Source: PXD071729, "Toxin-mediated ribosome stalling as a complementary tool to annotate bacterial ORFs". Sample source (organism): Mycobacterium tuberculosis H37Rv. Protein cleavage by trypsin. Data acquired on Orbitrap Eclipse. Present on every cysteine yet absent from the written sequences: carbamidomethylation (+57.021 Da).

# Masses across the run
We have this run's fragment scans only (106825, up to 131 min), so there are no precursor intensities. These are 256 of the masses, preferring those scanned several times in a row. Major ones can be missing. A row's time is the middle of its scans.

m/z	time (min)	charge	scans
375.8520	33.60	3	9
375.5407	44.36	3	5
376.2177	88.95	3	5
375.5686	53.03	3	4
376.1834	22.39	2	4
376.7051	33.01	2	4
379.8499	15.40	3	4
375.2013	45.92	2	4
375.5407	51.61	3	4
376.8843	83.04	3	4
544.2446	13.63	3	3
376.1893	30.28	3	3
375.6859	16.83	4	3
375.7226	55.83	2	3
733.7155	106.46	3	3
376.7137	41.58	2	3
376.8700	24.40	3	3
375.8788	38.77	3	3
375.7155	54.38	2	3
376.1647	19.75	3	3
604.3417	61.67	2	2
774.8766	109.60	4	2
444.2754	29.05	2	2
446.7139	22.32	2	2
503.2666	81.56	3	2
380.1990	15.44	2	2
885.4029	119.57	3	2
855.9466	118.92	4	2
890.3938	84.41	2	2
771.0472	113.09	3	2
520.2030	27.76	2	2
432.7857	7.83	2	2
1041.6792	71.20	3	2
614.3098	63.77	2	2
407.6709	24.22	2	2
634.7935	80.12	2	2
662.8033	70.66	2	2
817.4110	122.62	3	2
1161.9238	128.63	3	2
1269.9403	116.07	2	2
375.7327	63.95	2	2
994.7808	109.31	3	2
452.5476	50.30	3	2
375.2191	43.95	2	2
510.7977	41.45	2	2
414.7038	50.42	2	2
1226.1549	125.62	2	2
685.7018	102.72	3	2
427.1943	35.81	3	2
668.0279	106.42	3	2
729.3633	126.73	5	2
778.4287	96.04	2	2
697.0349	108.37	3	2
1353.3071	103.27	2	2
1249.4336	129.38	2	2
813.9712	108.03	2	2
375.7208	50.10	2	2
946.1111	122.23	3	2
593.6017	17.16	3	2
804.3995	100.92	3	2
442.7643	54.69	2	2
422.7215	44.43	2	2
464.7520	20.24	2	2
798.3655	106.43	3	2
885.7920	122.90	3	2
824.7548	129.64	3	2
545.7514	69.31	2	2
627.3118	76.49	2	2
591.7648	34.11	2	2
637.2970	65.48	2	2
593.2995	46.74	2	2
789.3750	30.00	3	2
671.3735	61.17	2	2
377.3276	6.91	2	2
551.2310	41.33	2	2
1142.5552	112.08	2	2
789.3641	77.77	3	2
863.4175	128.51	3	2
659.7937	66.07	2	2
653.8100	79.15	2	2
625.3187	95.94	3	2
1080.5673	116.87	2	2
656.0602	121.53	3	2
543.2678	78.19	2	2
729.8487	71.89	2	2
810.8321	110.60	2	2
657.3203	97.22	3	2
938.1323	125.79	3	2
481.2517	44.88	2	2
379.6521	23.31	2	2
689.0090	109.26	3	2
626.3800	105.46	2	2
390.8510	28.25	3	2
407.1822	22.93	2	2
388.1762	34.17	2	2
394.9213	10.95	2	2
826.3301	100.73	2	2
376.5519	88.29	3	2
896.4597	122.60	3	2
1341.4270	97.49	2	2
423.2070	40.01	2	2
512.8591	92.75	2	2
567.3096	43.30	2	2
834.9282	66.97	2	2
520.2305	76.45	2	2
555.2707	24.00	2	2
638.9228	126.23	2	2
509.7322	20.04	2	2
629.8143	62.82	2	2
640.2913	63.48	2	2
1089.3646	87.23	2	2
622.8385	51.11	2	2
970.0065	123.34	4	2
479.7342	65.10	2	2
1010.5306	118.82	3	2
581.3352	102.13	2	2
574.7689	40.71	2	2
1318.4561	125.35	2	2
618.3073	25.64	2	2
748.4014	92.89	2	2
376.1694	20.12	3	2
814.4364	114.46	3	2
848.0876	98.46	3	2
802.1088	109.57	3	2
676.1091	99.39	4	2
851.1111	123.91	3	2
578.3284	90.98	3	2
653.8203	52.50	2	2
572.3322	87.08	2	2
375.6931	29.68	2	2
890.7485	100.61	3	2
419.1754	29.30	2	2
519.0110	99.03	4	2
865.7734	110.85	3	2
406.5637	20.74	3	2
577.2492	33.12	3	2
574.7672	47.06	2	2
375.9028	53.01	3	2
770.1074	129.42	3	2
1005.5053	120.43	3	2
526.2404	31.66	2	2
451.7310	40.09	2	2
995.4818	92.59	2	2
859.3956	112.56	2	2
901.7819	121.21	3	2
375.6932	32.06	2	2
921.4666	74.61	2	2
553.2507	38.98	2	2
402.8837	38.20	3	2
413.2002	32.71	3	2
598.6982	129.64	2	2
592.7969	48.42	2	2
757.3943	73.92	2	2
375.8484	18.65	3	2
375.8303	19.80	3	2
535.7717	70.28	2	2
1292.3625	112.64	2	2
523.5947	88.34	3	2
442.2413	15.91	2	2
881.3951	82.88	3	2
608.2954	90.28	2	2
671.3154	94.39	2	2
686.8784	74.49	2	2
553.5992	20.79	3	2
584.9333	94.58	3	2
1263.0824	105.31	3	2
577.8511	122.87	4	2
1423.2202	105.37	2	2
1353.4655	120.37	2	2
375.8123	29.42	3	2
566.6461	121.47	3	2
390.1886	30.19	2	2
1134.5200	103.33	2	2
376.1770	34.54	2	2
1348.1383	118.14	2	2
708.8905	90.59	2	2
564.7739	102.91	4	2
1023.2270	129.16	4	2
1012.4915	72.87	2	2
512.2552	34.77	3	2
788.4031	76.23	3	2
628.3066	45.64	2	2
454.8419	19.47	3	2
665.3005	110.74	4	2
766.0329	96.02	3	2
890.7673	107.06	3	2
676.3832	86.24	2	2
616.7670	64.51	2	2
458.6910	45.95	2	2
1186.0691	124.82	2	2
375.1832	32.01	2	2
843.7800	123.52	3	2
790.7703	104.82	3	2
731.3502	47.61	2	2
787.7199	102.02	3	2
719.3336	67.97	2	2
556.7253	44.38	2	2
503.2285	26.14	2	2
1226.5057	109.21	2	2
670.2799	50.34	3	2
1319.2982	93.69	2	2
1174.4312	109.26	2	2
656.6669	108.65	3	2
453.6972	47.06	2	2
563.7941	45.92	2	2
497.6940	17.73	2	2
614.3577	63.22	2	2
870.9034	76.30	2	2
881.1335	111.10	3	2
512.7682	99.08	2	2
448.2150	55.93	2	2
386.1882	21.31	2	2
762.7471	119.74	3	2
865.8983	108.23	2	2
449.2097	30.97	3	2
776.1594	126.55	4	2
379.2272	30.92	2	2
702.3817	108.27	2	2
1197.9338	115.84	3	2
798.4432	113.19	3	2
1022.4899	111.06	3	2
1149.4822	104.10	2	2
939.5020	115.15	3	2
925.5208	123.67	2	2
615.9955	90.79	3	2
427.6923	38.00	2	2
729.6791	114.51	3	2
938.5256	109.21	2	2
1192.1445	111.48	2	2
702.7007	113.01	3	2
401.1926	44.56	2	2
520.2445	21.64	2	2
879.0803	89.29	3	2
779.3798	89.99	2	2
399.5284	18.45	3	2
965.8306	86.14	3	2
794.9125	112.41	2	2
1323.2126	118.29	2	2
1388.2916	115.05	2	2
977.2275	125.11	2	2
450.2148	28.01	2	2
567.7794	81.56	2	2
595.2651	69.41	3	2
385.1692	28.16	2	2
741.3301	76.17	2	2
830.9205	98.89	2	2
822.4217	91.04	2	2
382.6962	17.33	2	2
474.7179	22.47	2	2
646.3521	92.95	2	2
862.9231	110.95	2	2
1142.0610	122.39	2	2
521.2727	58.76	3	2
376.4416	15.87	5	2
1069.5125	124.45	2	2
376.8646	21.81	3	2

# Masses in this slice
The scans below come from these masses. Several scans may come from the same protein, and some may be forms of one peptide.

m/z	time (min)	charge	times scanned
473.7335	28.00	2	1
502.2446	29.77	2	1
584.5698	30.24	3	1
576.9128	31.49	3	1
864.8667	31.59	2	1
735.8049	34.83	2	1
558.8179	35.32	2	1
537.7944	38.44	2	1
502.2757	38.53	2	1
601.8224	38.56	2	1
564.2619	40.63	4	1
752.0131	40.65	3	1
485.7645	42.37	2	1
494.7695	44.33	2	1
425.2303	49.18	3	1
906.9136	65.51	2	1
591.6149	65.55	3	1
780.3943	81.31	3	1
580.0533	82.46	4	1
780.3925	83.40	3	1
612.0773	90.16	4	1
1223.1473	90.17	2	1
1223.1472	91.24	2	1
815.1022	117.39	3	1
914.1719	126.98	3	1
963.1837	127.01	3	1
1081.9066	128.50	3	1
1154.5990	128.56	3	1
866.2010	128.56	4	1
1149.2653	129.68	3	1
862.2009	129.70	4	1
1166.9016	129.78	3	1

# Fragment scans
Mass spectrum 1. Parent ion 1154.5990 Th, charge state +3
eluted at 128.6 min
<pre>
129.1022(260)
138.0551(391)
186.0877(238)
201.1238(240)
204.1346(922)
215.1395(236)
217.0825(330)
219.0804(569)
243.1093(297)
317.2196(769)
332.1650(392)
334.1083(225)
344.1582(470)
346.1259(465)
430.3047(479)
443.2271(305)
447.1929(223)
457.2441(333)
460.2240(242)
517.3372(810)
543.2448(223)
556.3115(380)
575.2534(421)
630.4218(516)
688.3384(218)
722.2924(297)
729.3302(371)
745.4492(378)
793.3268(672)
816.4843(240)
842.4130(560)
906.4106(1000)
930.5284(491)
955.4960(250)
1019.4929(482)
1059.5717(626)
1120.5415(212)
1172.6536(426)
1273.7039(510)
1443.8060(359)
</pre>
Candidate: AM[Oxidation]LQDM[Oxidation]AILTGGQVISEEVGLTLENADLSLLGK (99%)
Interpreted peaks: 129.1022: y1-H2O | 186.0877: GQ internal | 201.1238: IS internal | 204.1346: y2 | 215.1395: LT internal | 217.0825: SE internal | 219.0804: b2 | 243.1093: GGQ internal | 317.2196: y3 | 332.1650: b3 | 334.1083: DM[Oxidation]A internal | 344.1582: TGGQ internal | 346.1259: SEE internal | 430.3047: y4 | 447.1929: DM[Oxidation]AI internal | 460.2240: b4 | 517.3372: y5 | 575.2534: b5 | 630.4218: y6 | 722.2924: b6 | 729.3302: b7-CH4SO | 745.4492: y7 | 793.3268: b7 | 816.4843: y8 | 842.4130: b8-CH4SO | 906.4106: b8 | 930.5284: y9 | 955.4960: b9-CH4SO | 1019.4929: b9 | 1059.5717: y10 | 1120.5415: b10 | 1172.6536: y11 | 1273.7039: y12 | 1443.8060: y14

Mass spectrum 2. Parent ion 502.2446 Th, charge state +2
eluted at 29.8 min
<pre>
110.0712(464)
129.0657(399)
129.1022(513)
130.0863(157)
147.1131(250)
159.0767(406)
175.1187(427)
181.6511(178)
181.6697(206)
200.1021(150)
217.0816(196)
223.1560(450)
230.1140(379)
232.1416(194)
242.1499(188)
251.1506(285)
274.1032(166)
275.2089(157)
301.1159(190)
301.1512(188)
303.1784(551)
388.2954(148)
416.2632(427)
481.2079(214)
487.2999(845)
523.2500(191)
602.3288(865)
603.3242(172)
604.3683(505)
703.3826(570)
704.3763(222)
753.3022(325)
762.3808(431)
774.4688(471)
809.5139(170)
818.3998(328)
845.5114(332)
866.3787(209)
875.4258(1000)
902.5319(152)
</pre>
Candidate: GAGDTDAIAGR (99%)
Interpreted peaks: 129.0657: b2 | 175.1187: y1 | 217.0816: DT internal | 232.1416: y2 | 242.1499: IAG internal | 274.1032: GDT internal | 301.1159: b4 | 303.1784: y3 | 416.2632: y4 | 487.2999: y5 | 602.3288: y6 | 703.3826: y7 | 818.3998: y8 | 875.4258: y9

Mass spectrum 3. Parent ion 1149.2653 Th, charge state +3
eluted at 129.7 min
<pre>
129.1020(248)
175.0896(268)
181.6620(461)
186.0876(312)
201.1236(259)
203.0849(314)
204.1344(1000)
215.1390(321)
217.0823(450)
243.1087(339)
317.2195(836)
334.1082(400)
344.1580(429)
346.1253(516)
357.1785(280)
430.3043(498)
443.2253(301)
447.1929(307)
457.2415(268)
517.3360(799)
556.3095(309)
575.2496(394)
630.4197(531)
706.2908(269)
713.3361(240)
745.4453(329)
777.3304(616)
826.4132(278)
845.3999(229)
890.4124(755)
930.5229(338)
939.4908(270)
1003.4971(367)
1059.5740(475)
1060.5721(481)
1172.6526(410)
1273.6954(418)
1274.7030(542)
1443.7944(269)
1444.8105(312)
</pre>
Relative to scan 1, the neutral mass is about 16.00 Da lighter. The peaks in common include scan 1's y5, y6, y7, y9, y10, y11, y12 and y14. Moved by the same mass: scan 1's b6 to 706.2908, b7 to 777.3304, b8 to 890.4124, b9 to 1003.4971.
Candidate: AM[Oxidation]LQDMAILTGGQVISEEVGLTLENADLSLLGK (75%); or AMLQDM[Oxidation]AILTGGQVISEEVGLTLENADLSLLGK (25%)
Interpreted peaks (top candidate): 129.1020: y1-H2O | 175.0896: MA-CO internal | 186.0876: GQ internal | 201.1236: IS internal | 203.0849: MA internal | 204.1344: y2 | 215.1390: LT internal | 217.0823: SE internal | 243.1087: GGQ internal | 317.2195: y3 | 344.1580: TGGQ internal | 346.1253: SEE internal | 357.1785: LQD internal | 430.3043: y4 | 517.3360: y5 | 575.2496: b5 | 630.4197: y6 | 706.2908: b6 | 745.4453: y7 | 777.3304: b7 | 826.4132: b8-CH4SO | 890.4124: b8 | 930.5229: y9 | 1003.4971: b9 | 1059.5740: y10 | 1060.5721: y10 M+1 | 1172.6526: y11 | 1273.6954: y12 | 1274.7030: y12 M+1 | 1443.7944: y14

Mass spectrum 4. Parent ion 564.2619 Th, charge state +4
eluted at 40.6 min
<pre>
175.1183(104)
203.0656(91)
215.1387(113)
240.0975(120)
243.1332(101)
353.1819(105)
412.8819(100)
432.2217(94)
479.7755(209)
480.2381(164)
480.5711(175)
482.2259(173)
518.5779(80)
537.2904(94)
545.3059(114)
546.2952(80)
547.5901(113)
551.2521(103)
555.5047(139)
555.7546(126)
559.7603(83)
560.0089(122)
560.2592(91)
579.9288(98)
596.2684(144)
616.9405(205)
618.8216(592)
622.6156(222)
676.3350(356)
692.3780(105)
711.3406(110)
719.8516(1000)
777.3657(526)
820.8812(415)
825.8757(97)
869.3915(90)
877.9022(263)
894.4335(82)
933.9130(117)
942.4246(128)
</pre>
Candidate: QEIENSDSDYDREKLQER (99%)
Interpreted peaks: 175.1183: y1 | 203.0656: SD internal | 215.1387: EI-CO internal | 240.0975: b2-H2O | 243.1332: EI internal | 353.1819: b3-H2O | 412.8819: y9^3+ | 432.2217: y3 | 479.7755: y7^2+ | 480.2381: y11^3+ | 480.5711: y11^3+ M+1 | 482.2259: b4-H2O | 518.5779: y12^3+ | 537.2904: y8^2+ | 545.3059: y4 | 547.5901: y13^3+ | 559.7603: prec-H2O^4+ | 560.0089: prec-NH3^4+ | 560.2592: prec-NH3^4+ M+1 | 596.2684: b5-H2O | 618.8216: y9^2+ | 676.3350: y10^2+ | 711.3406: y11-NH3^2+ | 719.8516: y11^2+ | 777.3657: y12^2+ | 820.8812: y13^2+ | 869.3915: y14-NH3^2+ | 877.9022: y14^2+ | 933.9130: y15-NH3^2+ | 942.4246: y15^2+

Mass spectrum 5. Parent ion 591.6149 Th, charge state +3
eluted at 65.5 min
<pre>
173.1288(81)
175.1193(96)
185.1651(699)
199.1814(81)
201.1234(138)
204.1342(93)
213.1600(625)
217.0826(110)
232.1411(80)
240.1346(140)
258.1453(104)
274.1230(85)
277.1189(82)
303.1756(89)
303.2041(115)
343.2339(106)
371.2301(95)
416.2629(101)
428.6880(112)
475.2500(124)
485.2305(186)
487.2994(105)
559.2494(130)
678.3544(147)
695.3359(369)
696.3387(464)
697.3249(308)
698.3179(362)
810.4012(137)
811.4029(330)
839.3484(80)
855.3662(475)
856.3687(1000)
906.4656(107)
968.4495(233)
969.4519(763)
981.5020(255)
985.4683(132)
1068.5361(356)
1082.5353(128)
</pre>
Candidate: DETTIVEGAGDT[Dehydrated]DAIAGR (20%); or DETTIVEGAGD[Dehydrated]TDAIAGR (5%); or DETTIVEGAGDTD[Dehydrated]AIAGR (5%)
Interpreted peaks (top candidate): 175.1193: y1 | 217.0826: a2 | 232.1411: y2 | 303.1756: y3 | 416.2629: y4 | 487.2994: y5 | 968.4495: y11-NH3 | 985.4683: y11

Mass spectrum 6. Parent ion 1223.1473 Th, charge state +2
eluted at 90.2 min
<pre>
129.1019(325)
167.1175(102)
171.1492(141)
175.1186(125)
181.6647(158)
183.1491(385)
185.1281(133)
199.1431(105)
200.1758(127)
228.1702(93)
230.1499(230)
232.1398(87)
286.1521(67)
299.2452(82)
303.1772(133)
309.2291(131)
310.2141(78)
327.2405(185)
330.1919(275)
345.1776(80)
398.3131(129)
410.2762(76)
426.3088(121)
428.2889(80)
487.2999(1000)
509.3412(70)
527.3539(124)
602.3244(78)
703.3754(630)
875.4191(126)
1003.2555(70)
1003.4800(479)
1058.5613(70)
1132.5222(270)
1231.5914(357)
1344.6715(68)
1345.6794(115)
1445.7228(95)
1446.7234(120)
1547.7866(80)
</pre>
Compared with scan 2, this peptide measures about 1441.81 Da heavier. Recurring here: scan 2's y1, y2, y3, y5, y6, y7 and y9.
Candidate: KVVVTKDETTIVEGAGDTDAIAGR (99%)
Interpreted peaks: 171.1492: VV-CO internal | 175.1186: y1 | 185.1281: AI internal | 199.1431: VV internal | 200.1758: a2 | 228.1702: b2 | 230.1499: TK internal | 232.1398: y2 | 286.1521: y3-NH3 | 299.2452: a3 | 303.1772: y3 | 309.2291: b3-H2O | 310.2141: b3-NH3 | 327.2405: b3 | 345.1776: TKD internal | 398.3131: a4 | 426.3088: b4 | 428.2889: VVTK internal | 487.2999: y5 | 509.3412: b5-H2O | 527.3539: b5 | 602.3244: y6 | 703.3754: y7 | 875.4191: y9 | 1003.4800: y11 | 1132.5222: y12 | 1231.5914: y13 | 1344.6715: y14 | 1445.7228: y15 | 1446.7234: y15 M+1

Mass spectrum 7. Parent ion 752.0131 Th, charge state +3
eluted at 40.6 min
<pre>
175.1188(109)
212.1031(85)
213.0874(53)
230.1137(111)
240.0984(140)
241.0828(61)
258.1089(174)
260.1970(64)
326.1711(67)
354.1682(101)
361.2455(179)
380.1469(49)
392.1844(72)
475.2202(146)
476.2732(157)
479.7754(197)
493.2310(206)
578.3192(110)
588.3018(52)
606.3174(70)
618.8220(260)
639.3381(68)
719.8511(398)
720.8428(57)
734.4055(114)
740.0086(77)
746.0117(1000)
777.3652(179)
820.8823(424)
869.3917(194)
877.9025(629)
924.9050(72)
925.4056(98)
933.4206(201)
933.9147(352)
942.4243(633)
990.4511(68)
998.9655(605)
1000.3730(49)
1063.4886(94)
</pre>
Same neutral mass as scan 4, in a different charge state and at about the same time. Recurring here: scan 4's y1, y7^2+, y9^2+, y11^2+, y12^2+, y13^2+, y14^2+ and y15^2+.
Candidate: QEIENSDSDYDREKLQER (99%)
Interpreted peaks: 175.1188: y1 | 230.1137: a2 | 240.0984: b2-H2O | 241.0828: b2-NH3 | 258.1089: b2 | 354.1682: b3-NH3 | 479.7754: y7^2+ | 618.8220: y9^2+ | 719.8511: y11^2+ | 746.0117: prec-H2O^3+ | 777.3652: y12^2+ | 820.8823: y13^2+ | 869.3917: y14-NH3^2+ | 877.9025: y14^2+ | 933.4206: y15-H2O^2+ | 933.9147: y15-NH3^2+ | 942.4243: y15^2+ | 990.4511: y16-NH3^2+ | 998.9655: y16^2+ | 1063.4886: y17^2+

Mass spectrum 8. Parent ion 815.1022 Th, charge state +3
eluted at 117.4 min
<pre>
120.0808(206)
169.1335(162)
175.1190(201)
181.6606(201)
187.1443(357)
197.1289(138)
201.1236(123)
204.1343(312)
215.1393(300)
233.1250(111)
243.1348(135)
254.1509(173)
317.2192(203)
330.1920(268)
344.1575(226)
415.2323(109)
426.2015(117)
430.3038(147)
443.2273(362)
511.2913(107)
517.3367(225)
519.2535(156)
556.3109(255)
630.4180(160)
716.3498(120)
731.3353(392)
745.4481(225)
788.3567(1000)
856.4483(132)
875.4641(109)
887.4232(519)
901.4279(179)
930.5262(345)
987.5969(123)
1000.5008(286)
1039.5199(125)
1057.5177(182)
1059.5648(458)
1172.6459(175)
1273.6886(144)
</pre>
Relative to scan 1, this peptide measures about 1018.49 Da lighter. The peaks in common include scan 1's y4, y5, y6, y7, y9, y10, y11 and y12.
Candidate: TGGQVISEEVGLTLENADLSLLGK (99%)
Interpreted peaks: 187.1443: LT-CO internal | 197.1289: LT-H2O internal | 201.1236: IS internal | 204.1343: y2 | 215.1393: LT internal | 243.1348: LE internal | 317.2192: y3 | 344.1575: b4 | 415.2323: a5 | 426.2015: b5-NH3 | 430.3038: y4 | 443.2273: b5 | 517.3367: y5 | 556.3109: b6 | 630.4180: y6 | 745.4481: y7 | 901.4279: b9 | 930.5262: y9 | 1000.5008: b10 | 1039.5199: b11-H2O | 1057.5177: b11 | 1059.5648: y10 | 1172.6459: y11 | 1273.6886: y12

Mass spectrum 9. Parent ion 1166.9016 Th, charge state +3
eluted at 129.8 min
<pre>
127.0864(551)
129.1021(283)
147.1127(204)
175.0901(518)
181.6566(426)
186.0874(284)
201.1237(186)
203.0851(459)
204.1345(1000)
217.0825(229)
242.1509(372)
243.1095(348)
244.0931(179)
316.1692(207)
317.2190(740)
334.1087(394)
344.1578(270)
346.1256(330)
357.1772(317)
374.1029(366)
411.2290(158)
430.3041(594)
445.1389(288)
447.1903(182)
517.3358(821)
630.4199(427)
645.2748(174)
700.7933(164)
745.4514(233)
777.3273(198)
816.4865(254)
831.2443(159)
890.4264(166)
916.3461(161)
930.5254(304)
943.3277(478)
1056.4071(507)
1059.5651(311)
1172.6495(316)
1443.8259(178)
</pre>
Relative to scan 1, the neutral mass is about 36.91 Da heavier. Recurring here: that scan's y5, y6, y7, y8, y9, y10, y11 and y14. Moved by the same mass: scan 1's b8 to 943.3277, b9 to 1056.4071.
Candidate: AMLQDM[Oxidation]AILTGGQVISEEVGLTLENADLSLLGK + an iron(III) ion in place of three protons (+52.911 Da) (site open) (90%)
Interpreted peaks: 129.1021: y1-H2O | 147.1127: y1 | 175.0901: a2 | 186.0874: GQ internal | 201.1237: IS internal | 203.0851: b2 | 204.1345: y2 | 217.0825: SE internal | 242.1509: LQ internal | 243.1095: GGQ internal | 244.0931: EN internal | 316.1692: b3 | 317.2190: y3 | 344.1578: TGGQ internal | 346.1256: SEE internal | 357.1772: LEN internal | 430.3041: y4 | 517.3358: y5 | 630.4199: y6 | 745.4514: y7 | 816.4865: y8 | 930.5254: y9 | 943.3277: b8 | 1056.4071: b9 | 1059.5651: y10 | 1172.6495: y11 | 1443.8259: y14

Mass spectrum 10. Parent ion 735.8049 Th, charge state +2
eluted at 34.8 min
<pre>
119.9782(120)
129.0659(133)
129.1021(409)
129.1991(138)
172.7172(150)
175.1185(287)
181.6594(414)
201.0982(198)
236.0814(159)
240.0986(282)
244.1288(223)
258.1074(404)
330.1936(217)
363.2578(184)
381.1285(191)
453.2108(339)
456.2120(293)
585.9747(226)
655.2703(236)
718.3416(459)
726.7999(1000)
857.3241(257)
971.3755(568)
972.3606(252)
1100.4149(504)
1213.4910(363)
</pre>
Candidate: QEIENSDSDYDR (99%)
Interpreted peaks: 175.1185: y1 | 240.0986: b2-H2O | 258.1074: b2 | 453.2108: y3 | 655.2703: y5 | 726.7999: prec-H2O^2+ | 857.3241: y7 | 971.3755: y8 | 1100.4149: y9 | 1213.4910: y10

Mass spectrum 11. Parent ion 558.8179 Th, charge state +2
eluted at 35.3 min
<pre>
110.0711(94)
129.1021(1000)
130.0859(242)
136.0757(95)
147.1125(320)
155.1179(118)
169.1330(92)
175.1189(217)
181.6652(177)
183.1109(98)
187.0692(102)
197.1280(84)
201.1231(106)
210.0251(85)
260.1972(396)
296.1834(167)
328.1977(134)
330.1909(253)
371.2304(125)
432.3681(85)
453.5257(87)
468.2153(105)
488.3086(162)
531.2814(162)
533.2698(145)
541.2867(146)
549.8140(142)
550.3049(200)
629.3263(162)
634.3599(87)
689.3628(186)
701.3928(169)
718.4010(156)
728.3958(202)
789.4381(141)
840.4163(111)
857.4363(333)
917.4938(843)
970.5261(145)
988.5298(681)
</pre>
Candidate: KAGAATEVELK (99%)
Interpreted peaks: 129.1021: y1-H2O | 130.0859: y1-NH3 | 147.1125: y1 | 183.1109: b2-NH3 | 260.1972: y2 | 328.1977: b4 | 371.2304: y3-H2O | 488.3086: y4 | 549.8140: prec-H2O^2+ | 550.3049: prec-NH3^2+ | 629.3263: b7 | 718.4010: y6 | 728.3958: b8 | 789.4381: y7 | 840.4163: b9-NH3 | 857.4363: b9 | 917.4938: y9 | 970.5261: b10 | 988.5298: y10

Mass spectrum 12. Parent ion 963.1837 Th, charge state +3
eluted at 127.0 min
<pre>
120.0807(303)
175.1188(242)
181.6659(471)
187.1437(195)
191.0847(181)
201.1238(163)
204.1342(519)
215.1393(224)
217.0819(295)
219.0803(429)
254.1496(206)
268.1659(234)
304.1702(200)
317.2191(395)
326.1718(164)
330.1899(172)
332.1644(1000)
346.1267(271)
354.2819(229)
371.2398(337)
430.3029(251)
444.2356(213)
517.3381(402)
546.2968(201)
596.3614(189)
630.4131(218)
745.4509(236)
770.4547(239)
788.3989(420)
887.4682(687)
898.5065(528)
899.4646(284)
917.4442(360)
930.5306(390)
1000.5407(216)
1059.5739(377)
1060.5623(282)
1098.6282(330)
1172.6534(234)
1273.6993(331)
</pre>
Relative to scan 1, the neutral mass is about 574.25 Da lighter. The peaks in common include scan 1's y4, y5, y6, y7, y9, y10, y11 and y12. Shifted by that mass: that scan's b7 to 219.0803 (b2 here), b8 to 332.1644 (b3 here), b10 to 546.2968 (b5 here).
Candidate: M[Oxidation]AILTGGQVISEEVGLTLENADLSLLGK (99%)
Interpreted peaks: 187.1437: LT-CO internal | 191.0847: a2 | 201.1238: IS internal | 204.1342: y2 | 215.1393: LT internal | 217.0819: SE internal | 219.0803: b2 | 268.1659: b3-CH4SO | 304.1702: a3 | 317.2191: y3 | 332.1644: b3 | 346.1267: SEE internal | 430.3029: y4 | 517.3381: y5 | 546.2968: b5 | 630.4131: y6 | 745.4509: y7 | 788.3989: b8 | 887.4682: b9 | 930.5306: y9 | 1000.5407: b10 | 1059.5739: y10 | 1172.6534: y11 | 1273.6993: y12

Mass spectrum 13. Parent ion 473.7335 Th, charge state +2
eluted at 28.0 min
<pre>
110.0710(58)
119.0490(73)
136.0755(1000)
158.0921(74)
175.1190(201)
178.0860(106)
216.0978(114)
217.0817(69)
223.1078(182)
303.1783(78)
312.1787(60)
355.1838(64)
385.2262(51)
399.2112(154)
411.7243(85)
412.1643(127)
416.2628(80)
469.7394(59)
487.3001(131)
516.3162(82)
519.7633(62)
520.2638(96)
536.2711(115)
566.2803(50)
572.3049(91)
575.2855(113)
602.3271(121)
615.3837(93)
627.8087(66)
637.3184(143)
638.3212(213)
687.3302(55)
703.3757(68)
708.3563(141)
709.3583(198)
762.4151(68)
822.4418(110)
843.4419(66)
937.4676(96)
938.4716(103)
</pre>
Compared with scan 2, this peptide measures about 57.02 Da lighter. Shared peaks include that scan's y1, y3, y4, y5, y6 and y7.
Candidate: AGDTDAIAGR (99%)
Interpreted peaks: 158.0921: y1-NH3 | 175.1190: y1 | 216.0978: a3 | 303.1783: y3 | 416.2628: y4 | 487.3001: y5 | 602.3271: y6 | 703.3757: y7

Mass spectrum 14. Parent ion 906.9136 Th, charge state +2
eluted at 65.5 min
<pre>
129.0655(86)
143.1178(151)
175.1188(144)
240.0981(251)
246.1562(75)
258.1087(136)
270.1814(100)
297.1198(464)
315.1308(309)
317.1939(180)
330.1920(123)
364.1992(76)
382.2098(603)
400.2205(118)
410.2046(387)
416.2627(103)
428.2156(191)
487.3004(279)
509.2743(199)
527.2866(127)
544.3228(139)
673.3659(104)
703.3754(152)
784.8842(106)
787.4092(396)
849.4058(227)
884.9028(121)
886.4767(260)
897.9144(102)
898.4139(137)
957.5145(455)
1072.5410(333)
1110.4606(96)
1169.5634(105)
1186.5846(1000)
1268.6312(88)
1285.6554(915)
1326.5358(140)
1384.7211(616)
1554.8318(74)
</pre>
Candidate: no reliable match

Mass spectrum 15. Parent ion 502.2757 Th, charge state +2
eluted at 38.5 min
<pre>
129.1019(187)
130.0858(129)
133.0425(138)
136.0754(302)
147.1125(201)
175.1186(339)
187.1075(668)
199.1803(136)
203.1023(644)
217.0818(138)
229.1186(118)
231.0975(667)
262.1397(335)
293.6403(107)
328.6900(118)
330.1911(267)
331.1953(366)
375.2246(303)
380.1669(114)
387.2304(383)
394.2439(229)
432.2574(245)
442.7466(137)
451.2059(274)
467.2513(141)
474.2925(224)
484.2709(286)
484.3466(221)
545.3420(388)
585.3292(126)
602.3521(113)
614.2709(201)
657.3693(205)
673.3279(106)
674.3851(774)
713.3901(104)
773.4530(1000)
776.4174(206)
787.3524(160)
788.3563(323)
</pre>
Candidate: TEVELKER (99%)
Interpreted peaks: 175.1186: y1 | 203.1023: a2 | 229.1186: EV internal | 231.0975: b2 | 328.6900: y5-H2O^2+ | 387.2304: y6^2+ | 432.2574: y3 | 442.7466: y7-H2O^2+ | 545.3420: y4 | 674.3851: y5 | 773.4530: y6

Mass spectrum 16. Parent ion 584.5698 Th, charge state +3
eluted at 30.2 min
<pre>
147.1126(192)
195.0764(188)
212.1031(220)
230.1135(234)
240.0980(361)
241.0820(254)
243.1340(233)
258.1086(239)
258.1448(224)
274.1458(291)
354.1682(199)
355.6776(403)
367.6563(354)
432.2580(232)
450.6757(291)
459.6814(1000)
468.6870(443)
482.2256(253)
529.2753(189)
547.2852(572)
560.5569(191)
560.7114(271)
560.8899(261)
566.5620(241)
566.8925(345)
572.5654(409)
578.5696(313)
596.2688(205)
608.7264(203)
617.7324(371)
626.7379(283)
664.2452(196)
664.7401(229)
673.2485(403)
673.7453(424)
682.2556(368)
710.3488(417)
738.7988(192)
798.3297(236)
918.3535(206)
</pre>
Compared with scan 7, the neutral mass is about 502.33 Da lighter. The peaks in common include scan 7's b2. Moved by the same mass, divided by the ion's charge: that scan's y11^2+ to 468.6870 (y7^2+ here), y14^2+ to 626.7379 (y10^2+ here).
Candidate: QEIENSDSDYDREK with an aluminium ion in place of three protons (+23.958 Da) (unlocalised) (90%)
Interpreted peaks: 147.1126: y1 | 230.1135: a2 | 240.0980: b2-H2O | 241.0820: b2-NH3 | 243.1340: EI internal | 258.1086: b2 | 258.1448: y2-H2O | 274.1458: y4^2+ | 354.1682: b3-NH3 | 355.6776: y5^2+ | 432.2580: y3 | 459.6814: y7-H2O^2+ | 468.6870: y7^2+ | 482.2256: b4-H2O | 529.2753: y4-H2O | 547.2852: y4 | 560.7114: y9-H2O^2+ | 578.5696: prec-H2O^3+ | 596.2688: b5-H2O | 617.7324: y10-H2O^2+ | 626.7379: y10^2+ | 682.2556: y11-H2O^2+ | 710.3488: y5 | 738.7988: y12-H2O^2+ | 798.3297: b7-H2O | 918.3535: y7-H2O

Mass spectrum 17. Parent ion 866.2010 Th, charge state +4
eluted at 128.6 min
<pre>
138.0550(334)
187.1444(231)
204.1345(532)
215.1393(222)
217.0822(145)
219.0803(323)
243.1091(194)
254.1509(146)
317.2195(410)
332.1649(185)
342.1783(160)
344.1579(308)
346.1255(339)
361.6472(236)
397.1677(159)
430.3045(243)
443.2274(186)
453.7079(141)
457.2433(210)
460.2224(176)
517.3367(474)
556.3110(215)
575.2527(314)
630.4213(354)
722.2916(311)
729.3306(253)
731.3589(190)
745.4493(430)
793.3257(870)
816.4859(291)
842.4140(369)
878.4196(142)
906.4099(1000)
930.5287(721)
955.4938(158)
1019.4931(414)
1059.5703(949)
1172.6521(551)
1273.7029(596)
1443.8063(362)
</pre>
The same neutral mass as scan 1, at another charge and at about the same time. The peaks in common include that scan's y6, y7, y8, y9, y10, y11, y12 and y14.
Candidate: AM[Oxidation]LQDM[Oxidation]AILTGGQVISEEVGLTLENADLSLLGK (99%)
Interpreted peaks: 187.1444: LT-CO internal | 204.1345: y2 | 215.1393: LT internal | 217.0822: SE internal | 219.0803: b2 | 243.1091: GGQ internal | 317.2195: y3 | 332.1649: b3 | 342.1783: GGQV internal | 344.1579: TGGQ internal | 346.1255: SEE internal | 430.3045: y4 | 460.2224: b4 | 517.3367: y5 | 575.2527: b5 | 630.4213: y6 | 722.2916: b6 | 729.3306: b7-CH4SO | 745.4493: y7 | 793.3257: b7 | 816.4859: y8 | 842.4140: b8-CH4SO | 878.4196: a8 | 906.4099: b8 | 930.5287: y9 | 955.4938: b9-CH4SO | 1019.4931: b9 | 1059.5703: y10 | 1172.6521: y11 | 1273.7029: y12 | 1443.8063: y14

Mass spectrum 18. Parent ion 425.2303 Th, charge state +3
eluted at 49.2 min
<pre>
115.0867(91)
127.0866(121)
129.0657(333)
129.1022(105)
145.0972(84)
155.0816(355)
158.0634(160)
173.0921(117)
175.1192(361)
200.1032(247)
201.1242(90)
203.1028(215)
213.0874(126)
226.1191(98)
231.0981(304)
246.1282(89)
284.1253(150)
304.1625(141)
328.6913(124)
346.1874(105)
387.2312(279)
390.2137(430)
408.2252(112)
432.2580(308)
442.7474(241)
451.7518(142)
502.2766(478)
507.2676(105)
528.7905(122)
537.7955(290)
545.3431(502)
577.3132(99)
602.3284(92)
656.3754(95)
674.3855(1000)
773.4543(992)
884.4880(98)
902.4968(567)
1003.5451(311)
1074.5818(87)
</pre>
Compared with scan 15, this peptide measures about 270.13 Da heavier. Shared peaks include scan 15's y1, y3, y4, y5, y6 and y6^2+.
Candidate: AGAATEVELKER (99%)
Interpreted peaks: 129.0657: b2 | 145.0972: AT-CO internal | 155.0816: AT-H2O internal | 173.0921: AT internal | 175.1192: y1 | 200.1032: b3 | 203.1028: TE-CO internal | 213.0874: TE-H2O internal | 231.0981: TE internal | 304.1625: y2 | 328.6913: y5-H2O^2+ | 387.2312: y6^2+ | 432.2580: y3 | 442.7474: y7-H2O^2+ | 451.7518: y7^2+ | 502.2766: y8^2+ | 528.7905: y9-H2O^2+ | 537.7955: y9^2+ | 545.3431: y4 | 656.3754: y5-H2O | 674.3855: y5 | 773.4543: y6 | 884.4880: y7-H2O | 902.4968: y7 | 1003.5451: y8 | 1074.5818: y9

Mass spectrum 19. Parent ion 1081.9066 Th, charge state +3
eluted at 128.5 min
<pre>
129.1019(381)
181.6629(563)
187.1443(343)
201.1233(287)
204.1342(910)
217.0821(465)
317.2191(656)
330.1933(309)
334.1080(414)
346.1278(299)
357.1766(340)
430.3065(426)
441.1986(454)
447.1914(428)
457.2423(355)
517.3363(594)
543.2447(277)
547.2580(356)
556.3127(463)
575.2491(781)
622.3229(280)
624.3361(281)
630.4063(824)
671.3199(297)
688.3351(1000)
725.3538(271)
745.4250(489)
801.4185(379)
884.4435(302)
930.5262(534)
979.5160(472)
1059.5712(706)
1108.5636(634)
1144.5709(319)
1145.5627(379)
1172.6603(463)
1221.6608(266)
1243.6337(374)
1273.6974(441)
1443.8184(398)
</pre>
Compared with scan 17, the neutral mass is about 218.08 Da lighter. The peaks in common include that scan's y3, y4, y5, y9, y10, y11, y12 and y14. Moved by the same mass: scan 17's b5 to 357.1766 (b3 here), b7 to 575.2491 (b5 here), b8 to 688.3351 (b6 here), b9 to 801.4185 (b7 here).
Candidate: LQDM[Oxidation]AILTGGQVISEEVGLTLENADLSLLGK (99%)
Interpreted peaks: 129.1019: y1-H2O | 201.1233: IS internal | 204.1342: y2 | 217.0821: SE internal | 317.2191: y3 | 334.1080: DM[Oxidation]A internal | 346.1278: SEE internal | 357.1766: b3 | 430.3065: y4 | 447.1914: DM[Oxidation]AI internal | 517.3363: y5 | 547.2580: a5 | 575.2491: b5 | 624.3361: b6-CH4SO | 688.3351: b6 | 801.4185: b7 | 884.4435: b8-H2O | 930.5262: y9 | 1059.5712: y10 | 1144.5709: b11 | 1172.6603: y11 | 1243.6337: b12 | 1273.6974: y12 | 1443.8184: y14

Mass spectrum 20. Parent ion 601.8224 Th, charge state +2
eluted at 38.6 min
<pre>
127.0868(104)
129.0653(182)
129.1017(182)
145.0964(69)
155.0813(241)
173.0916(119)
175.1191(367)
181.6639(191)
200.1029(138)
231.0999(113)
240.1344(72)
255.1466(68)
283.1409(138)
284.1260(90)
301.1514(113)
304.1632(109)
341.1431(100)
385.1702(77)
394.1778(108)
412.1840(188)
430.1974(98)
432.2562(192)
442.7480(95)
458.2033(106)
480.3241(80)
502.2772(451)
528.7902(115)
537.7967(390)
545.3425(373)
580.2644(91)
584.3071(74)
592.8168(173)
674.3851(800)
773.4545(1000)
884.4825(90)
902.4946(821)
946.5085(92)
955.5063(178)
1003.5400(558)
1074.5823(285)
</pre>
Relative to scan 18, this peptide measures about 71.04 Da lighter. Shared peaks include that scan's y4, y5, y6, y7, y8, y8^2+, y9 and y9^2+. Shifted by that mass: that scan's b3 to 129.0653 (b2 here).
Candidate: GAATEVELKER (99%)
Interpreted peaks: 129.0653: b2 | 145.0964: AT-CO internal | 155.0813: AT-H2O internal | 173.0916: AT internal | 175.1191: y1 | 200.1029: b3 | 231.0999: TE internal | 283.1409: b4-H2O | 301.1514: b4 | 304.1632: y2 | 412.1840: b5-H2O | 430.1974: b5 | 432.2562: y3 | 442.7480: y7-H2O^2+ | 502.2772: y8^2+ | 528.7902: y9-H2O^2+ | 537.7967: y9^2+ | 545.3425: y4 | 592.8168: prec-H2O^2+ | 674.3851: y5 | 773.4545: y6 | 884.4825: y7-H2O | 902.4946: y7 | 1003.5400: y8 | 1074.5823: y9

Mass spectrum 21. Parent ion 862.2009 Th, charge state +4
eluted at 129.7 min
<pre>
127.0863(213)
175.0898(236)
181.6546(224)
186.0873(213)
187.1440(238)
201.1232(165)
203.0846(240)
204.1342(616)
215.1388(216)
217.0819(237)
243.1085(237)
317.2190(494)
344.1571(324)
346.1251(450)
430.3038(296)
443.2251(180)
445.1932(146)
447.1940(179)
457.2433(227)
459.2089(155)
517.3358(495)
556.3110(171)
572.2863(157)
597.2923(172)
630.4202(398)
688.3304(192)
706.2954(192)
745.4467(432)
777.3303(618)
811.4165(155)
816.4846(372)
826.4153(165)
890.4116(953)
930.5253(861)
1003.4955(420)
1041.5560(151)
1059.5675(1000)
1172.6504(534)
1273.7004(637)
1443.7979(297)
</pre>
Relative to scan 17, this peptide measures about 16.00 Da lighter. Shared peaks include that scan's y6, y7, y8, y9, y10, y11, y12 and y14. Moved by the same mass: that scan's b2 to 203.0846, b6 to 706.2954, b7 to 777.3303, b8 to 890.4116, b9 to 1003.4955.
Candidate: AMLQDM[Oxidation]AILTGGQVISEEVGLTLENADLSLLGK (95%); or AM[Oxidation]LQDMAILTGGQVISEEVGLTLENADLSLLGK (5%)
Interpreted peaks (top candidate): 175.0898: a2 | 186.0873: GQ internal | 187.1440: LT-CO internal | 201.1232: IS internal | 203.0846: b2 | 204.1342: y2 | 215.1388: LT internal | 217.0819: SE internal | 243.1085: GGQ internal | 317.2190: y3 | 344.1571: TGGQ internal | 346.1251: SEE internal | 430.3038: y4 | 445.1932: SEEV internal | 447.1940: DM[Oxidation]AI internal | 459.2089: ISEE internal | 517.3358: y5 | 630.4202: y6 | 706.2954: b6 | 745.4467: y7 | 777.3303: b7 | 816.4846: y8 | 826.4153: b8-CH4SO | 890.4116: b8 | 930.5253: y9 | 1003.4955: b9 | 1041.5560: y10-H2O | 1059.5675: y10 | 1172.6504: y11 | 1273.7004: y12 | 1443.7979: y14

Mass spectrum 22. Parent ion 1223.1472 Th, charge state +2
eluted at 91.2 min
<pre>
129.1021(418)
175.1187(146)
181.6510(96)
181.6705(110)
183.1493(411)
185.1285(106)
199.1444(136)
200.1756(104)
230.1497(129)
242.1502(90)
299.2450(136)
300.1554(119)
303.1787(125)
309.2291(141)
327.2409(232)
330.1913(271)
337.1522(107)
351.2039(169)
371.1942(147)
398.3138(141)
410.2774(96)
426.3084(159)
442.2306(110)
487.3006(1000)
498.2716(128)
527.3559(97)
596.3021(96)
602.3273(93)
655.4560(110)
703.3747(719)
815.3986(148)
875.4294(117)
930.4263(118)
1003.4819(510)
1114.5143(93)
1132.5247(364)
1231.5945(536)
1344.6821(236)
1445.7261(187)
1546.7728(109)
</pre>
The same precursor as scan 6. Shared peaks include scan 6's y6, y7, y9, y11, y12, y13, y14 and y15.
Candidate: KVVVTKDETTIVEGAGDTDAIAGR (99%)
Interpreted peaks: 175.1187: y1 | 185.1285: AI internal | 199.1444: VV internal | 200.1756: a2 | 230.1497: TK internal | 299.2450: a3 | 300.1554: DAI internal | 303.1787: y3 | 309.2291: b3-H2O | 327.2409: b3 | 398.3138: a4 | 426.3084: b4 | 487.3006: y5 | 527.3559: b5 | 602.3273: y6 | 655.4560: b6 | 703.3747: y7 | 875.4294: y9 | 1003.4819: y11 | 1114.5143: y12-H2O | 1132.5247: y12 | 1231.5945: y13 | 1344.6821: y14 | 1445.7261: y15 | 1546.7728: y16
Apparently also in the isolation window: AAVEAATVTDSDGNTIDTSEFFGK (2+, m/z 1223.57): 242.1502: b3 | 351.2039: y3 | 371.1942: b4 | 442.2306: b5 | 498.2716: y4 | 815.3986: y7 | 930.4263: y8

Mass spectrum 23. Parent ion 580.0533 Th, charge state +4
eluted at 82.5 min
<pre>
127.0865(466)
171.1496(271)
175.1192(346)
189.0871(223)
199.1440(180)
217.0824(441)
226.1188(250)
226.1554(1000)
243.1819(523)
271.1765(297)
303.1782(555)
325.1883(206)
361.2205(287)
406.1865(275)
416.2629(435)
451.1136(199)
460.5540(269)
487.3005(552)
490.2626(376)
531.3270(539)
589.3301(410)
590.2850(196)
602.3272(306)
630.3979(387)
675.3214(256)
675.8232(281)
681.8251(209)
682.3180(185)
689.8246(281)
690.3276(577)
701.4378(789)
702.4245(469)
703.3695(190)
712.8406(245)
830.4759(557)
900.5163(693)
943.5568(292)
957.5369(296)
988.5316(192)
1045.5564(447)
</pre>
Relative to scan 22, the neutral mass is about 128.10 Da lighter. Recurring here: that scan's y1, y3, y5, y6 and y7. Shifted by that mass: scan 22's b3 to 199.1440 (b2 here).
Candidate: VVVTKDETTIVEGAGDTDAIAGR (90%)
Interpreted peaks: 171.1496: a2 | 175.1192: y1 | 199.1440: b2 | 303.1782: y3 | 416.2629: y4 | 487.3005: y5 | 602.3272: y6 | 703.3695: y7
Apparently also in the isolation window: SELEAVAATLR (2+, m/z 580.32): 217.0824: b2 | 531.3270: y5 | 630.3979: y6 | 830.4759: y8 | 943.5568: y9

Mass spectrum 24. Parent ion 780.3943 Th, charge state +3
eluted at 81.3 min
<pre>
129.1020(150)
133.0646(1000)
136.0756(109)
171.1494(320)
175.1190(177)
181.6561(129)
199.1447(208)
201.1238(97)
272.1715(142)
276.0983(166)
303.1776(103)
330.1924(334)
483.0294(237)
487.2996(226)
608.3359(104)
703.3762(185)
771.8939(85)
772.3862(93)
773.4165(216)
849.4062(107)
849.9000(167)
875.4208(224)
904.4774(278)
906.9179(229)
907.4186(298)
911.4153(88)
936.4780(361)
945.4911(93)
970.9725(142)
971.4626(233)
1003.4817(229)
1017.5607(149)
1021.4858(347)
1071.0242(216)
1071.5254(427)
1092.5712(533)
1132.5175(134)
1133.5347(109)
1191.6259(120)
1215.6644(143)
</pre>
Relative to scan 23, the neutral mass is about 21.98 Da heavier. Recurring here: scan 23's b2, y1, y3, y5 and y7.
Candidate: VVVTKDETTIVEGAGDTDAIAGR and a sodium ion in place of a proton (+21.982 Da), position not fixed by the fragments (90%)
Interpreted peaks: 171.1494: a2 | 175.1190: y1 | 199.1447: b2 | 303.1776: y3 | 487.2996: y5 | 703.3762: y7 | 849.4062: y17^2+ | 875.4208: y9 | 906.9179: y18^2+ | 907.4186: y18^2+ M+1 | 970.9725: y19^2+ | 1003.4817: y11 | 1021.4858: y20^2+ | 1071.0242: y21^2+ | 1071.5254: y21^2+ M+1 | 1132.5175: y12

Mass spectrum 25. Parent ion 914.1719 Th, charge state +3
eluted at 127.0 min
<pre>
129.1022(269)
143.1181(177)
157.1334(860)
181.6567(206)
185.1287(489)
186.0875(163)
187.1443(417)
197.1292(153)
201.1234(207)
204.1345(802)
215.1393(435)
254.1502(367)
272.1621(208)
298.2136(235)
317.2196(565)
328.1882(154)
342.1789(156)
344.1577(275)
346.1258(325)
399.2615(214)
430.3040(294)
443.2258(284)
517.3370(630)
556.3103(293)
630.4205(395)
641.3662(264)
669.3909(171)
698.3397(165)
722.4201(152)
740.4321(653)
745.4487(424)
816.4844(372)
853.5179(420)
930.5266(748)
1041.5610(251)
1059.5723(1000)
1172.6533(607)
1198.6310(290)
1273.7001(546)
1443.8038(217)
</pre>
Against scan 8, the neutral mass is about 297.21 Da heavier. The peaks in common include scan 8's y4, y5, y6, y7, y9, y10, y11 and y12. Moved by the same mass: that scan's b4 to 641.3662 (b7 here), b5 to 740.4321 (b8 here), b6 to 853.5179 (b9 here), b9 to 1198.6310 (b12 here).
Candidate: AILTGGQVISEEVGLTLENADLSLLGK (99%)
Interpreted peaks: 129.1022: y1-H2O | 157.1334: a2 | 185.1287: b2 | 186.0875: GQ internal | 187.1443: LT-CO internal | 197.1292: LT-H2O internal | 201.1234: IS internal | 204.1345: y2 | 215.1393: LT internal | 254.1502: LTG-H2O internal | 272.1621: LTG internal | 298.2136: b3 | 317.2196: y3 | 342.1789: GGQV internal | 344.1577: TGGQ internal | 346.1258: SEE internal | 399.2615: b4 | 430.3040: y4 | 517.3370: y5 | 630.4205: y6 | 641.3662: b7 | 740.4321: b8 | 745.4487: y7 | 816.4844: y8 | 853.5179: b9 | 930.5266: y9 | 1041.5610: y10-H2O | 1059.5723: y10 | 1172.6533: y11 | 1198.6310: b12 | 1273.7001: y12 | 1443.8038: y14

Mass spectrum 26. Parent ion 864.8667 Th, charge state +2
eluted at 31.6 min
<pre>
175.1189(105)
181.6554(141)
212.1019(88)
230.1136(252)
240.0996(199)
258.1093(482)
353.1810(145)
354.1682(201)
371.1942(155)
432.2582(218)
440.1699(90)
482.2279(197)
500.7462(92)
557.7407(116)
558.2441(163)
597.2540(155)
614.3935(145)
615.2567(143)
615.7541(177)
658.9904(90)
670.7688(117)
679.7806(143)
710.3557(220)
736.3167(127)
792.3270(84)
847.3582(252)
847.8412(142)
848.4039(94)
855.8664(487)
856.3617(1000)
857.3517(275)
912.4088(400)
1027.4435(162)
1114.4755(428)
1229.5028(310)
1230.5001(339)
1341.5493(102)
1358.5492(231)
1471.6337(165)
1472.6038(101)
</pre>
Relative to scan 16, the neutral mass is about 22.97 Da lighter. The peaks in common include scan 16's b2, y3 and y5.
Candidate: QEIEN[Deamidated]SDSDYDREK (99%)
Interpreted peaks: 230.1136: a2 | 240.0996: b2-H2O | 258.1093: b2 | 353.1810: b3-H2O | 354.1682: b3-NH3 | 371.1942: b3 | 432.2582: y3 | 482.2279: b4-H2O | 557.7407: y9^2+ | 597.2540: b5-H2O | 615.2567: b5 | 670.7688: y11-H2O^2+ | 679.7806: y11^2+ | 710.3557: y5 | 736.3167: y12^2+ | 792.3270: y13-NH3^2+ | 855.8664: prec-H2O^2+ | 856.3617: prec-NH3^2+ | 912.4088: y7 | 1027.4435: y8 | 1114.4755: y9 | 1229.5028: y10 | 1230.5001: y10 M+1 | 1358.5492: y11 | 1471.6337: y12

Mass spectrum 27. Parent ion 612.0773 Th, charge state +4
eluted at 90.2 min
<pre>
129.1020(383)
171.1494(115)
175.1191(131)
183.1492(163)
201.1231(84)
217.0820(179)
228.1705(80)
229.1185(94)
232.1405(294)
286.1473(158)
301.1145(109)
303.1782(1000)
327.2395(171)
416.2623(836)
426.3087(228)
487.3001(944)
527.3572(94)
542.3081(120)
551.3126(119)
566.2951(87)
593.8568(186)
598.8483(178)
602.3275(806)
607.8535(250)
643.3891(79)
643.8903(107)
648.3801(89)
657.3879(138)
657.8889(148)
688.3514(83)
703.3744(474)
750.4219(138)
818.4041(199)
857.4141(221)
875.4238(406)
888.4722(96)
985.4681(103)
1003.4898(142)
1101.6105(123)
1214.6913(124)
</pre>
The same neutral mass as scan 6, at another charge and at about the same time. Recurring here: that scan's y1, y2, y3, y5, y6, y7, y9 and y11.
Candidate: KVVVTKDETTIVEGAGDTDAIAGR (99%)
Interpreted peaks: 175.1191: y1 | 201.1231: VT internal | 217.0820: DT internal | 228.1705: b2 | 229.1185: VE internal | 232.1405: y2 | 301.1145: GAGD internal | 303.1782: y3 | 327.2395: b3 | 416.2623: y4 | 426.3087: b4 | 487.3001: y5 | 527.3572: b5 | 542.3081: b10-H2O^2+ | 551.3126: b10^2+ | 598.8483: b11-H2O^2+ | 602.3275: y6 | 607.8535: b11^2+ | 648.3801: b12-H2O^2+ | 657.3879: b12^2+ | 657.8889: b12^2+ M+1 | 703.3744: y7 | 750.4219: b14^2+ | 818.4041: y8 | 857.4141: y9-H2O | 875.4238: y9 | 985.4681: y11-H2O | 1003.4898: y11 | 1101.6105: b10 | 1214.6913: b11

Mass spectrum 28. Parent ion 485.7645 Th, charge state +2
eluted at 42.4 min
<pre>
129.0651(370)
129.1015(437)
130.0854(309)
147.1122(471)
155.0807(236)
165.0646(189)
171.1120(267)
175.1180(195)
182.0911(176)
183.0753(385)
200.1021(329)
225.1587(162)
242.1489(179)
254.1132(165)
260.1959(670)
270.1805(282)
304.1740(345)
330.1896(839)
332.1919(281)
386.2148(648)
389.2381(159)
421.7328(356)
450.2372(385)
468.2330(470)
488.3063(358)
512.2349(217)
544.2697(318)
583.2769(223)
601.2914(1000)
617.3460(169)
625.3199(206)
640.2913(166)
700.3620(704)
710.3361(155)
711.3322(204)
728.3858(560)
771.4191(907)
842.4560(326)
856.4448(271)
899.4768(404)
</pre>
Relative to scan 11, the neutral mass is about 146.11 Da lighter. Recurring here: scan 11's y1, y2 and y4. Moved by the same mass: that scan's b9 to 711.3322 (b8 here).
Candidate: AGAAT[Dehydrated]EVELK (85%)
Interpreted peaks: 129.0651: b2 | 129.1015: y1-H2O | 130.0854: y1-NH3 | 147.1122: y1 | 155.0807: AT[Dehydrated] internal | 182.0911: b3-H2O | 200.1021: b3 | 260.1959: y2 | 386.2148: y7^2+ | 389.2381: y3 | 421.7328: y8^2+ | 488.3063: y4 | 617.3460: y5 | 711.3322: b8 | 771.4191: y7 | 842.4560: y8 | 899.4768: y9

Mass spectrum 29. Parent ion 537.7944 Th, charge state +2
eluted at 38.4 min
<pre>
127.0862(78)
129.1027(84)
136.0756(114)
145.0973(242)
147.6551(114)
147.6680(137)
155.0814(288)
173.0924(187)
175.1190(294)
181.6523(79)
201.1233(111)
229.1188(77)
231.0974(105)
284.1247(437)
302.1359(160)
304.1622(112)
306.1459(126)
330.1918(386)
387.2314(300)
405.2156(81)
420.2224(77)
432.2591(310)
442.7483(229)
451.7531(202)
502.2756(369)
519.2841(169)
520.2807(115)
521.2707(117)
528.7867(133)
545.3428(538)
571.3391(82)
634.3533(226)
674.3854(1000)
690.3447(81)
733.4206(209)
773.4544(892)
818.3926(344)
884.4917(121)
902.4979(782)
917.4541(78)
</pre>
Compared with scan 15, this peptide measures about 71.04 Da heavier. Recurring here: scan 15's y1, y3, y4, y5, y6 and y6^2+. Moved by the same mass: that scan's b2 to 302.1359 (b3 here).
Candidate: ATEVELKER (99%)
Interpreted peaks: 145.0973: a2 | 155.0814: b2-H2O | 173.0924: b2 | 175.1190: y1 | 201.1233: EV-CO internal | 229.1188: EV internal | 231.0974: TE internal | 284.1247: b3-H2O | 302.1359: b3 | 304.1622: y2 | 387.2314: y6^2+ | 432.2591: y3 | 442.7483: y7-H2O^2+ | 451.7531: y7^2+ | 502.2756: y8^2+ | 528.7867: prec-H2O^2+ | 545.3428: y4 | 674.3854: y5 | 773.4544: y6 | 884.4917: y7-H2O | 902.4979: y7

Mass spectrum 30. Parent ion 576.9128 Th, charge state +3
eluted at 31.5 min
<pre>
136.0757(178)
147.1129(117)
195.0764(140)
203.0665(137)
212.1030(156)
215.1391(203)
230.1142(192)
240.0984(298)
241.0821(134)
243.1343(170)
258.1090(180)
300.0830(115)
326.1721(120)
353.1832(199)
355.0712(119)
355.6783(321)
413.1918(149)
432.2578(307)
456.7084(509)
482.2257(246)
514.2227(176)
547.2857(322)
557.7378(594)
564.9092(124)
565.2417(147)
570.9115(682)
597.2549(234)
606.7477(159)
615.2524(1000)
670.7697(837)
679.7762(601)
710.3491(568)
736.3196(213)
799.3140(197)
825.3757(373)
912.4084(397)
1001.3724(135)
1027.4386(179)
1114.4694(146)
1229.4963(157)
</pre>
The same neutral mass as scan 26, at another charge and at about the same time. The peaks in common include that scan's y5, y7, y8, y9, y9^2+, y10, y11^2+ and y12^2+.
Candidate: QEIEN[Deamidated]SDSDYDREK (99%)
Interpreted peaks: 136.0757: Y immonium | 147.1129: y1 | 203.0665: N[Deamidated]S internal | 215.1391: EI-CO internal | 230.1142: a2 | 240.0984: b2-H2O | 241.0821: b2-NH3 | 243.1343: EI internal | 258.1090: b2 | 353.1832: b3-H2O | 355.6783: y5^2+ | 413.1918: y6^2+ | 432.2578: y3 | 456.7084: y7^2+ | 482.2257: b4-H2O | 514.2227: y8^2+ | 547.2857: y4 | 557.7378: y9^2+ | 570.9115: prec-H2O^3+ | 597.2549: b5-H2O | 670.7697: y11-H2O^2+ | 679.7762: y11^2+ | 710.3491: y5 | 736.3196: y12^2+ | 799.3140: b7-H2O | 825.3757: y6 | 912.4084: y7 | 1001.3724: b9-H2O | 1027.4386: y8 | 1114.4694: y9 | 1229.4963: y10

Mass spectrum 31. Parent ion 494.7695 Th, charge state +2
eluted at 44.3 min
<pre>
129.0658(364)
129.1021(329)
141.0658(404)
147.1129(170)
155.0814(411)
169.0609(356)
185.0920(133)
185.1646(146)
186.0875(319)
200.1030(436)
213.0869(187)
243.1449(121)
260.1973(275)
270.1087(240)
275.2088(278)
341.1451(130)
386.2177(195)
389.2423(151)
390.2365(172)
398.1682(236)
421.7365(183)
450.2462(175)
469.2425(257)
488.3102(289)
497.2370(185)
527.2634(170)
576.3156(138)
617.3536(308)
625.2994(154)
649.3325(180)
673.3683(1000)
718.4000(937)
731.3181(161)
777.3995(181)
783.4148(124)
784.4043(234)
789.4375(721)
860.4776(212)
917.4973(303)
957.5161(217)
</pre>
Compared with scan 28, this peptide measures about 18.01 Da heavier. The peaks in common include that scan's b2, b3, y1, y2, y3, y4 and y5. Moved by the same mass: scan 28's y7 to 789.4375, y8 to 860.4776, y9 to 917.4973.
Candidate: AGAATEVELK (99%)
Interpreted peaks: 129.0658: b2 | 129.1021: y1-H2O | 147.1129: y1 | 200.1030: b3 | 260.1973: y2 | 386.2177: y7-H2O^2+ | 389.2423: y3 | 421.7365: y8-H2O^2+ | 450.2462: y9-H2O^2+ | 488.3102: y4 | 617.3536: y5 | 718.4000: y6 | 789.4375: y7 | 860.4776: y8 | 917.4973: y9
Apparently also in the isolation window: ANPDGAGVQPWDKK (3+, m/z 494.92): 186.0875: b2 | 275.2088: y2 | 390.2365: y3 | 398.1682: b4 | 576.3156: y4 | 673.3683: y5 | 957.5161: y8

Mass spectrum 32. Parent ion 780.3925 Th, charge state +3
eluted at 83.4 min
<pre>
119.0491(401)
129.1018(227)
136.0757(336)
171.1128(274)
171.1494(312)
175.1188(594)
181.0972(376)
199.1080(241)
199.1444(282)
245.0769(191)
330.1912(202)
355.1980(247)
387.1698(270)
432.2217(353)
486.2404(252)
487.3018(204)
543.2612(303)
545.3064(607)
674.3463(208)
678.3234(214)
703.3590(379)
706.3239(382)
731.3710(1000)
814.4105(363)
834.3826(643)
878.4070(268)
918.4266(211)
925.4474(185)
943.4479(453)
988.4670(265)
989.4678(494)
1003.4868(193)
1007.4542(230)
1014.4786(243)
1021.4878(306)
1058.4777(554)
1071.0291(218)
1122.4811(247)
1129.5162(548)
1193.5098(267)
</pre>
Candidate: VVVTKDETTIVEGAGDTDAIAGR with a sodium ion in place of a proton (+21.982 Da) (unlocalised) (40%)
Interpreted peaks: 171.1494: a2 | 175.1188: y1 | 199.1444: b2 | 487.3018: y5 | 918.4266: b18-NH3^2+ | 1003.4868: y11 | 1021.4878: y20^2+ | 1071.0291: y21^2+

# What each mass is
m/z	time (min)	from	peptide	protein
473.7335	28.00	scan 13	AGDTDAIAGR	groEL2
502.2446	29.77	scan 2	GAGDTDAIAGR	groEL2
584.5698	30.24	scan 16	QEIENSDSDYDREK, carrying an aluminium ion in place of three protons (+23.958 Da) at an undetermined site	groEL2
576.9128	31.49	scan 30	QEIEN[Deamidated]SDSDYDREK	groEL2
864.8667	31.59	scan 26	QEIEN[Deamidated]SDSDYDREK	groEL2
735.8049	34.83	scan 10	QEIENSDSDYDR	groEL2
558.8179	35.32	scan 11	KAGAATEVELK	groEL2
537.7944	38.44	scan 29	ATEVELKER	groEL2
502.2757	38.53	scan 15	TEVELKER	groEL2
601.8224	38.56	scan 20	GAATEVELKER	groEL2
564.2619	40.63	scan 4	QEIENSDSDYDREKLQER	groEL2
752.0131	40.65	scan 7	QEIENSDSDYDREKLQER	groEL2
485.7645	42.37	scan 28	AGAAT[Dehydrated]EVELK	groEL2
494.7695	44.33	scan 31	AGAATEVELK	groEL2
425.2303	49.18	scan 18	AGAATEVELKER	groEL2
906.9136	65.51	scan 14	no label	-
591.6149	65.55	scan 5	DETTIVEGAGDT[Dehydrated]DAIAGR (only a guess)	groEL2, if the peptide is right
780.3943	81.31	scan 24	VVVTKDETTIVEGAGDTDAIAGR + a sodium ion in place of a proton (+21.982 Da) (site open)	groEL2
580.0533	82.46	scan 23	VVVTKDETTIVEGAGDTDAIAGR	groEL2
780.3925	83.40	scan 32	VVVTKDETTIVEGAGDTDAIAGR + a sodium ion in place of a proton (+21.982 Da) (site open) (only a guess)	groEL2, if the peptide is right
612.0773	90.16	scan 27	KVVVTKDETTIVEGAGDTDAIAGR	groEL2
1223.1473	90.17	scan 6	KVVVTKDETTIVEGAGDTDAIAGR	groEL2
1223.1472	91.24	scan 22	KVVVTKDETTIVEGAGDTDAIAGR	groEL2
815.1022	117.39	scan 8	TGGQVISEEVGLTLENADLSLLGK	groEL2
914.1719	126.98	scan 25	AILTGGQVISEEVGLTLENADLSLLGK	groEL2
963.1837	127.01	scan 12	M[Oxidation]AILTGGQVISEEVGLTLENADLSLLGK	groEL2
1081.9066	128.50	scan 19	LQDM[Oxidation]AILTGGQVISEEVGLTLENADLSLLGK	groEL2
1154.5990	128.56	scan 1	AM[Oxidation]LQDM[Oxidation]AILTGGQVISEEVGLTLENADLSLLGK	groEL2
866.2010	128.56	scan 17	AM[Oxidation]LQDM[Oxidation]AILTGGQVISEEVGLTLENADLSLLGK	groEL2
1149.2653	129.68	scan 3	AM[Oxidation]LQDMAILTGGQVISEEVGLTLENADLSLLGK (site uncertain)	groEL2
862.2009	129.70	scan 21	AMLQDM[Oxidation]AILTGGQVISEEVGLTLENADLSLLGK (site uncertain)	groEL2
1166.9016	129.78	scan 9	AMLQDM[Oxidation]AILTGGQVISEEVGLTLENADLSLLGK and an iron(III) ion in place of three protons (+52.911 Da), position not fixed by the fragments	groEL2

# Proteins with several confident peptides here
- Scans 1, 2, 3, 4, 6, 7, 8, 9, 10, 11, 12, 13, 15, 16, 17, 18, 19, 20, 21, 22, 23, 24, 25, 26, 27, 28, 29, 30 and 31: 18 peptides of Chaperonin GroEL 2 (groEL2, P9WPE7). These scans cover residues 285-317, 320-343, 349-366 and 378-390 of its 540 residues. Scans 5 and 32 may belong here too.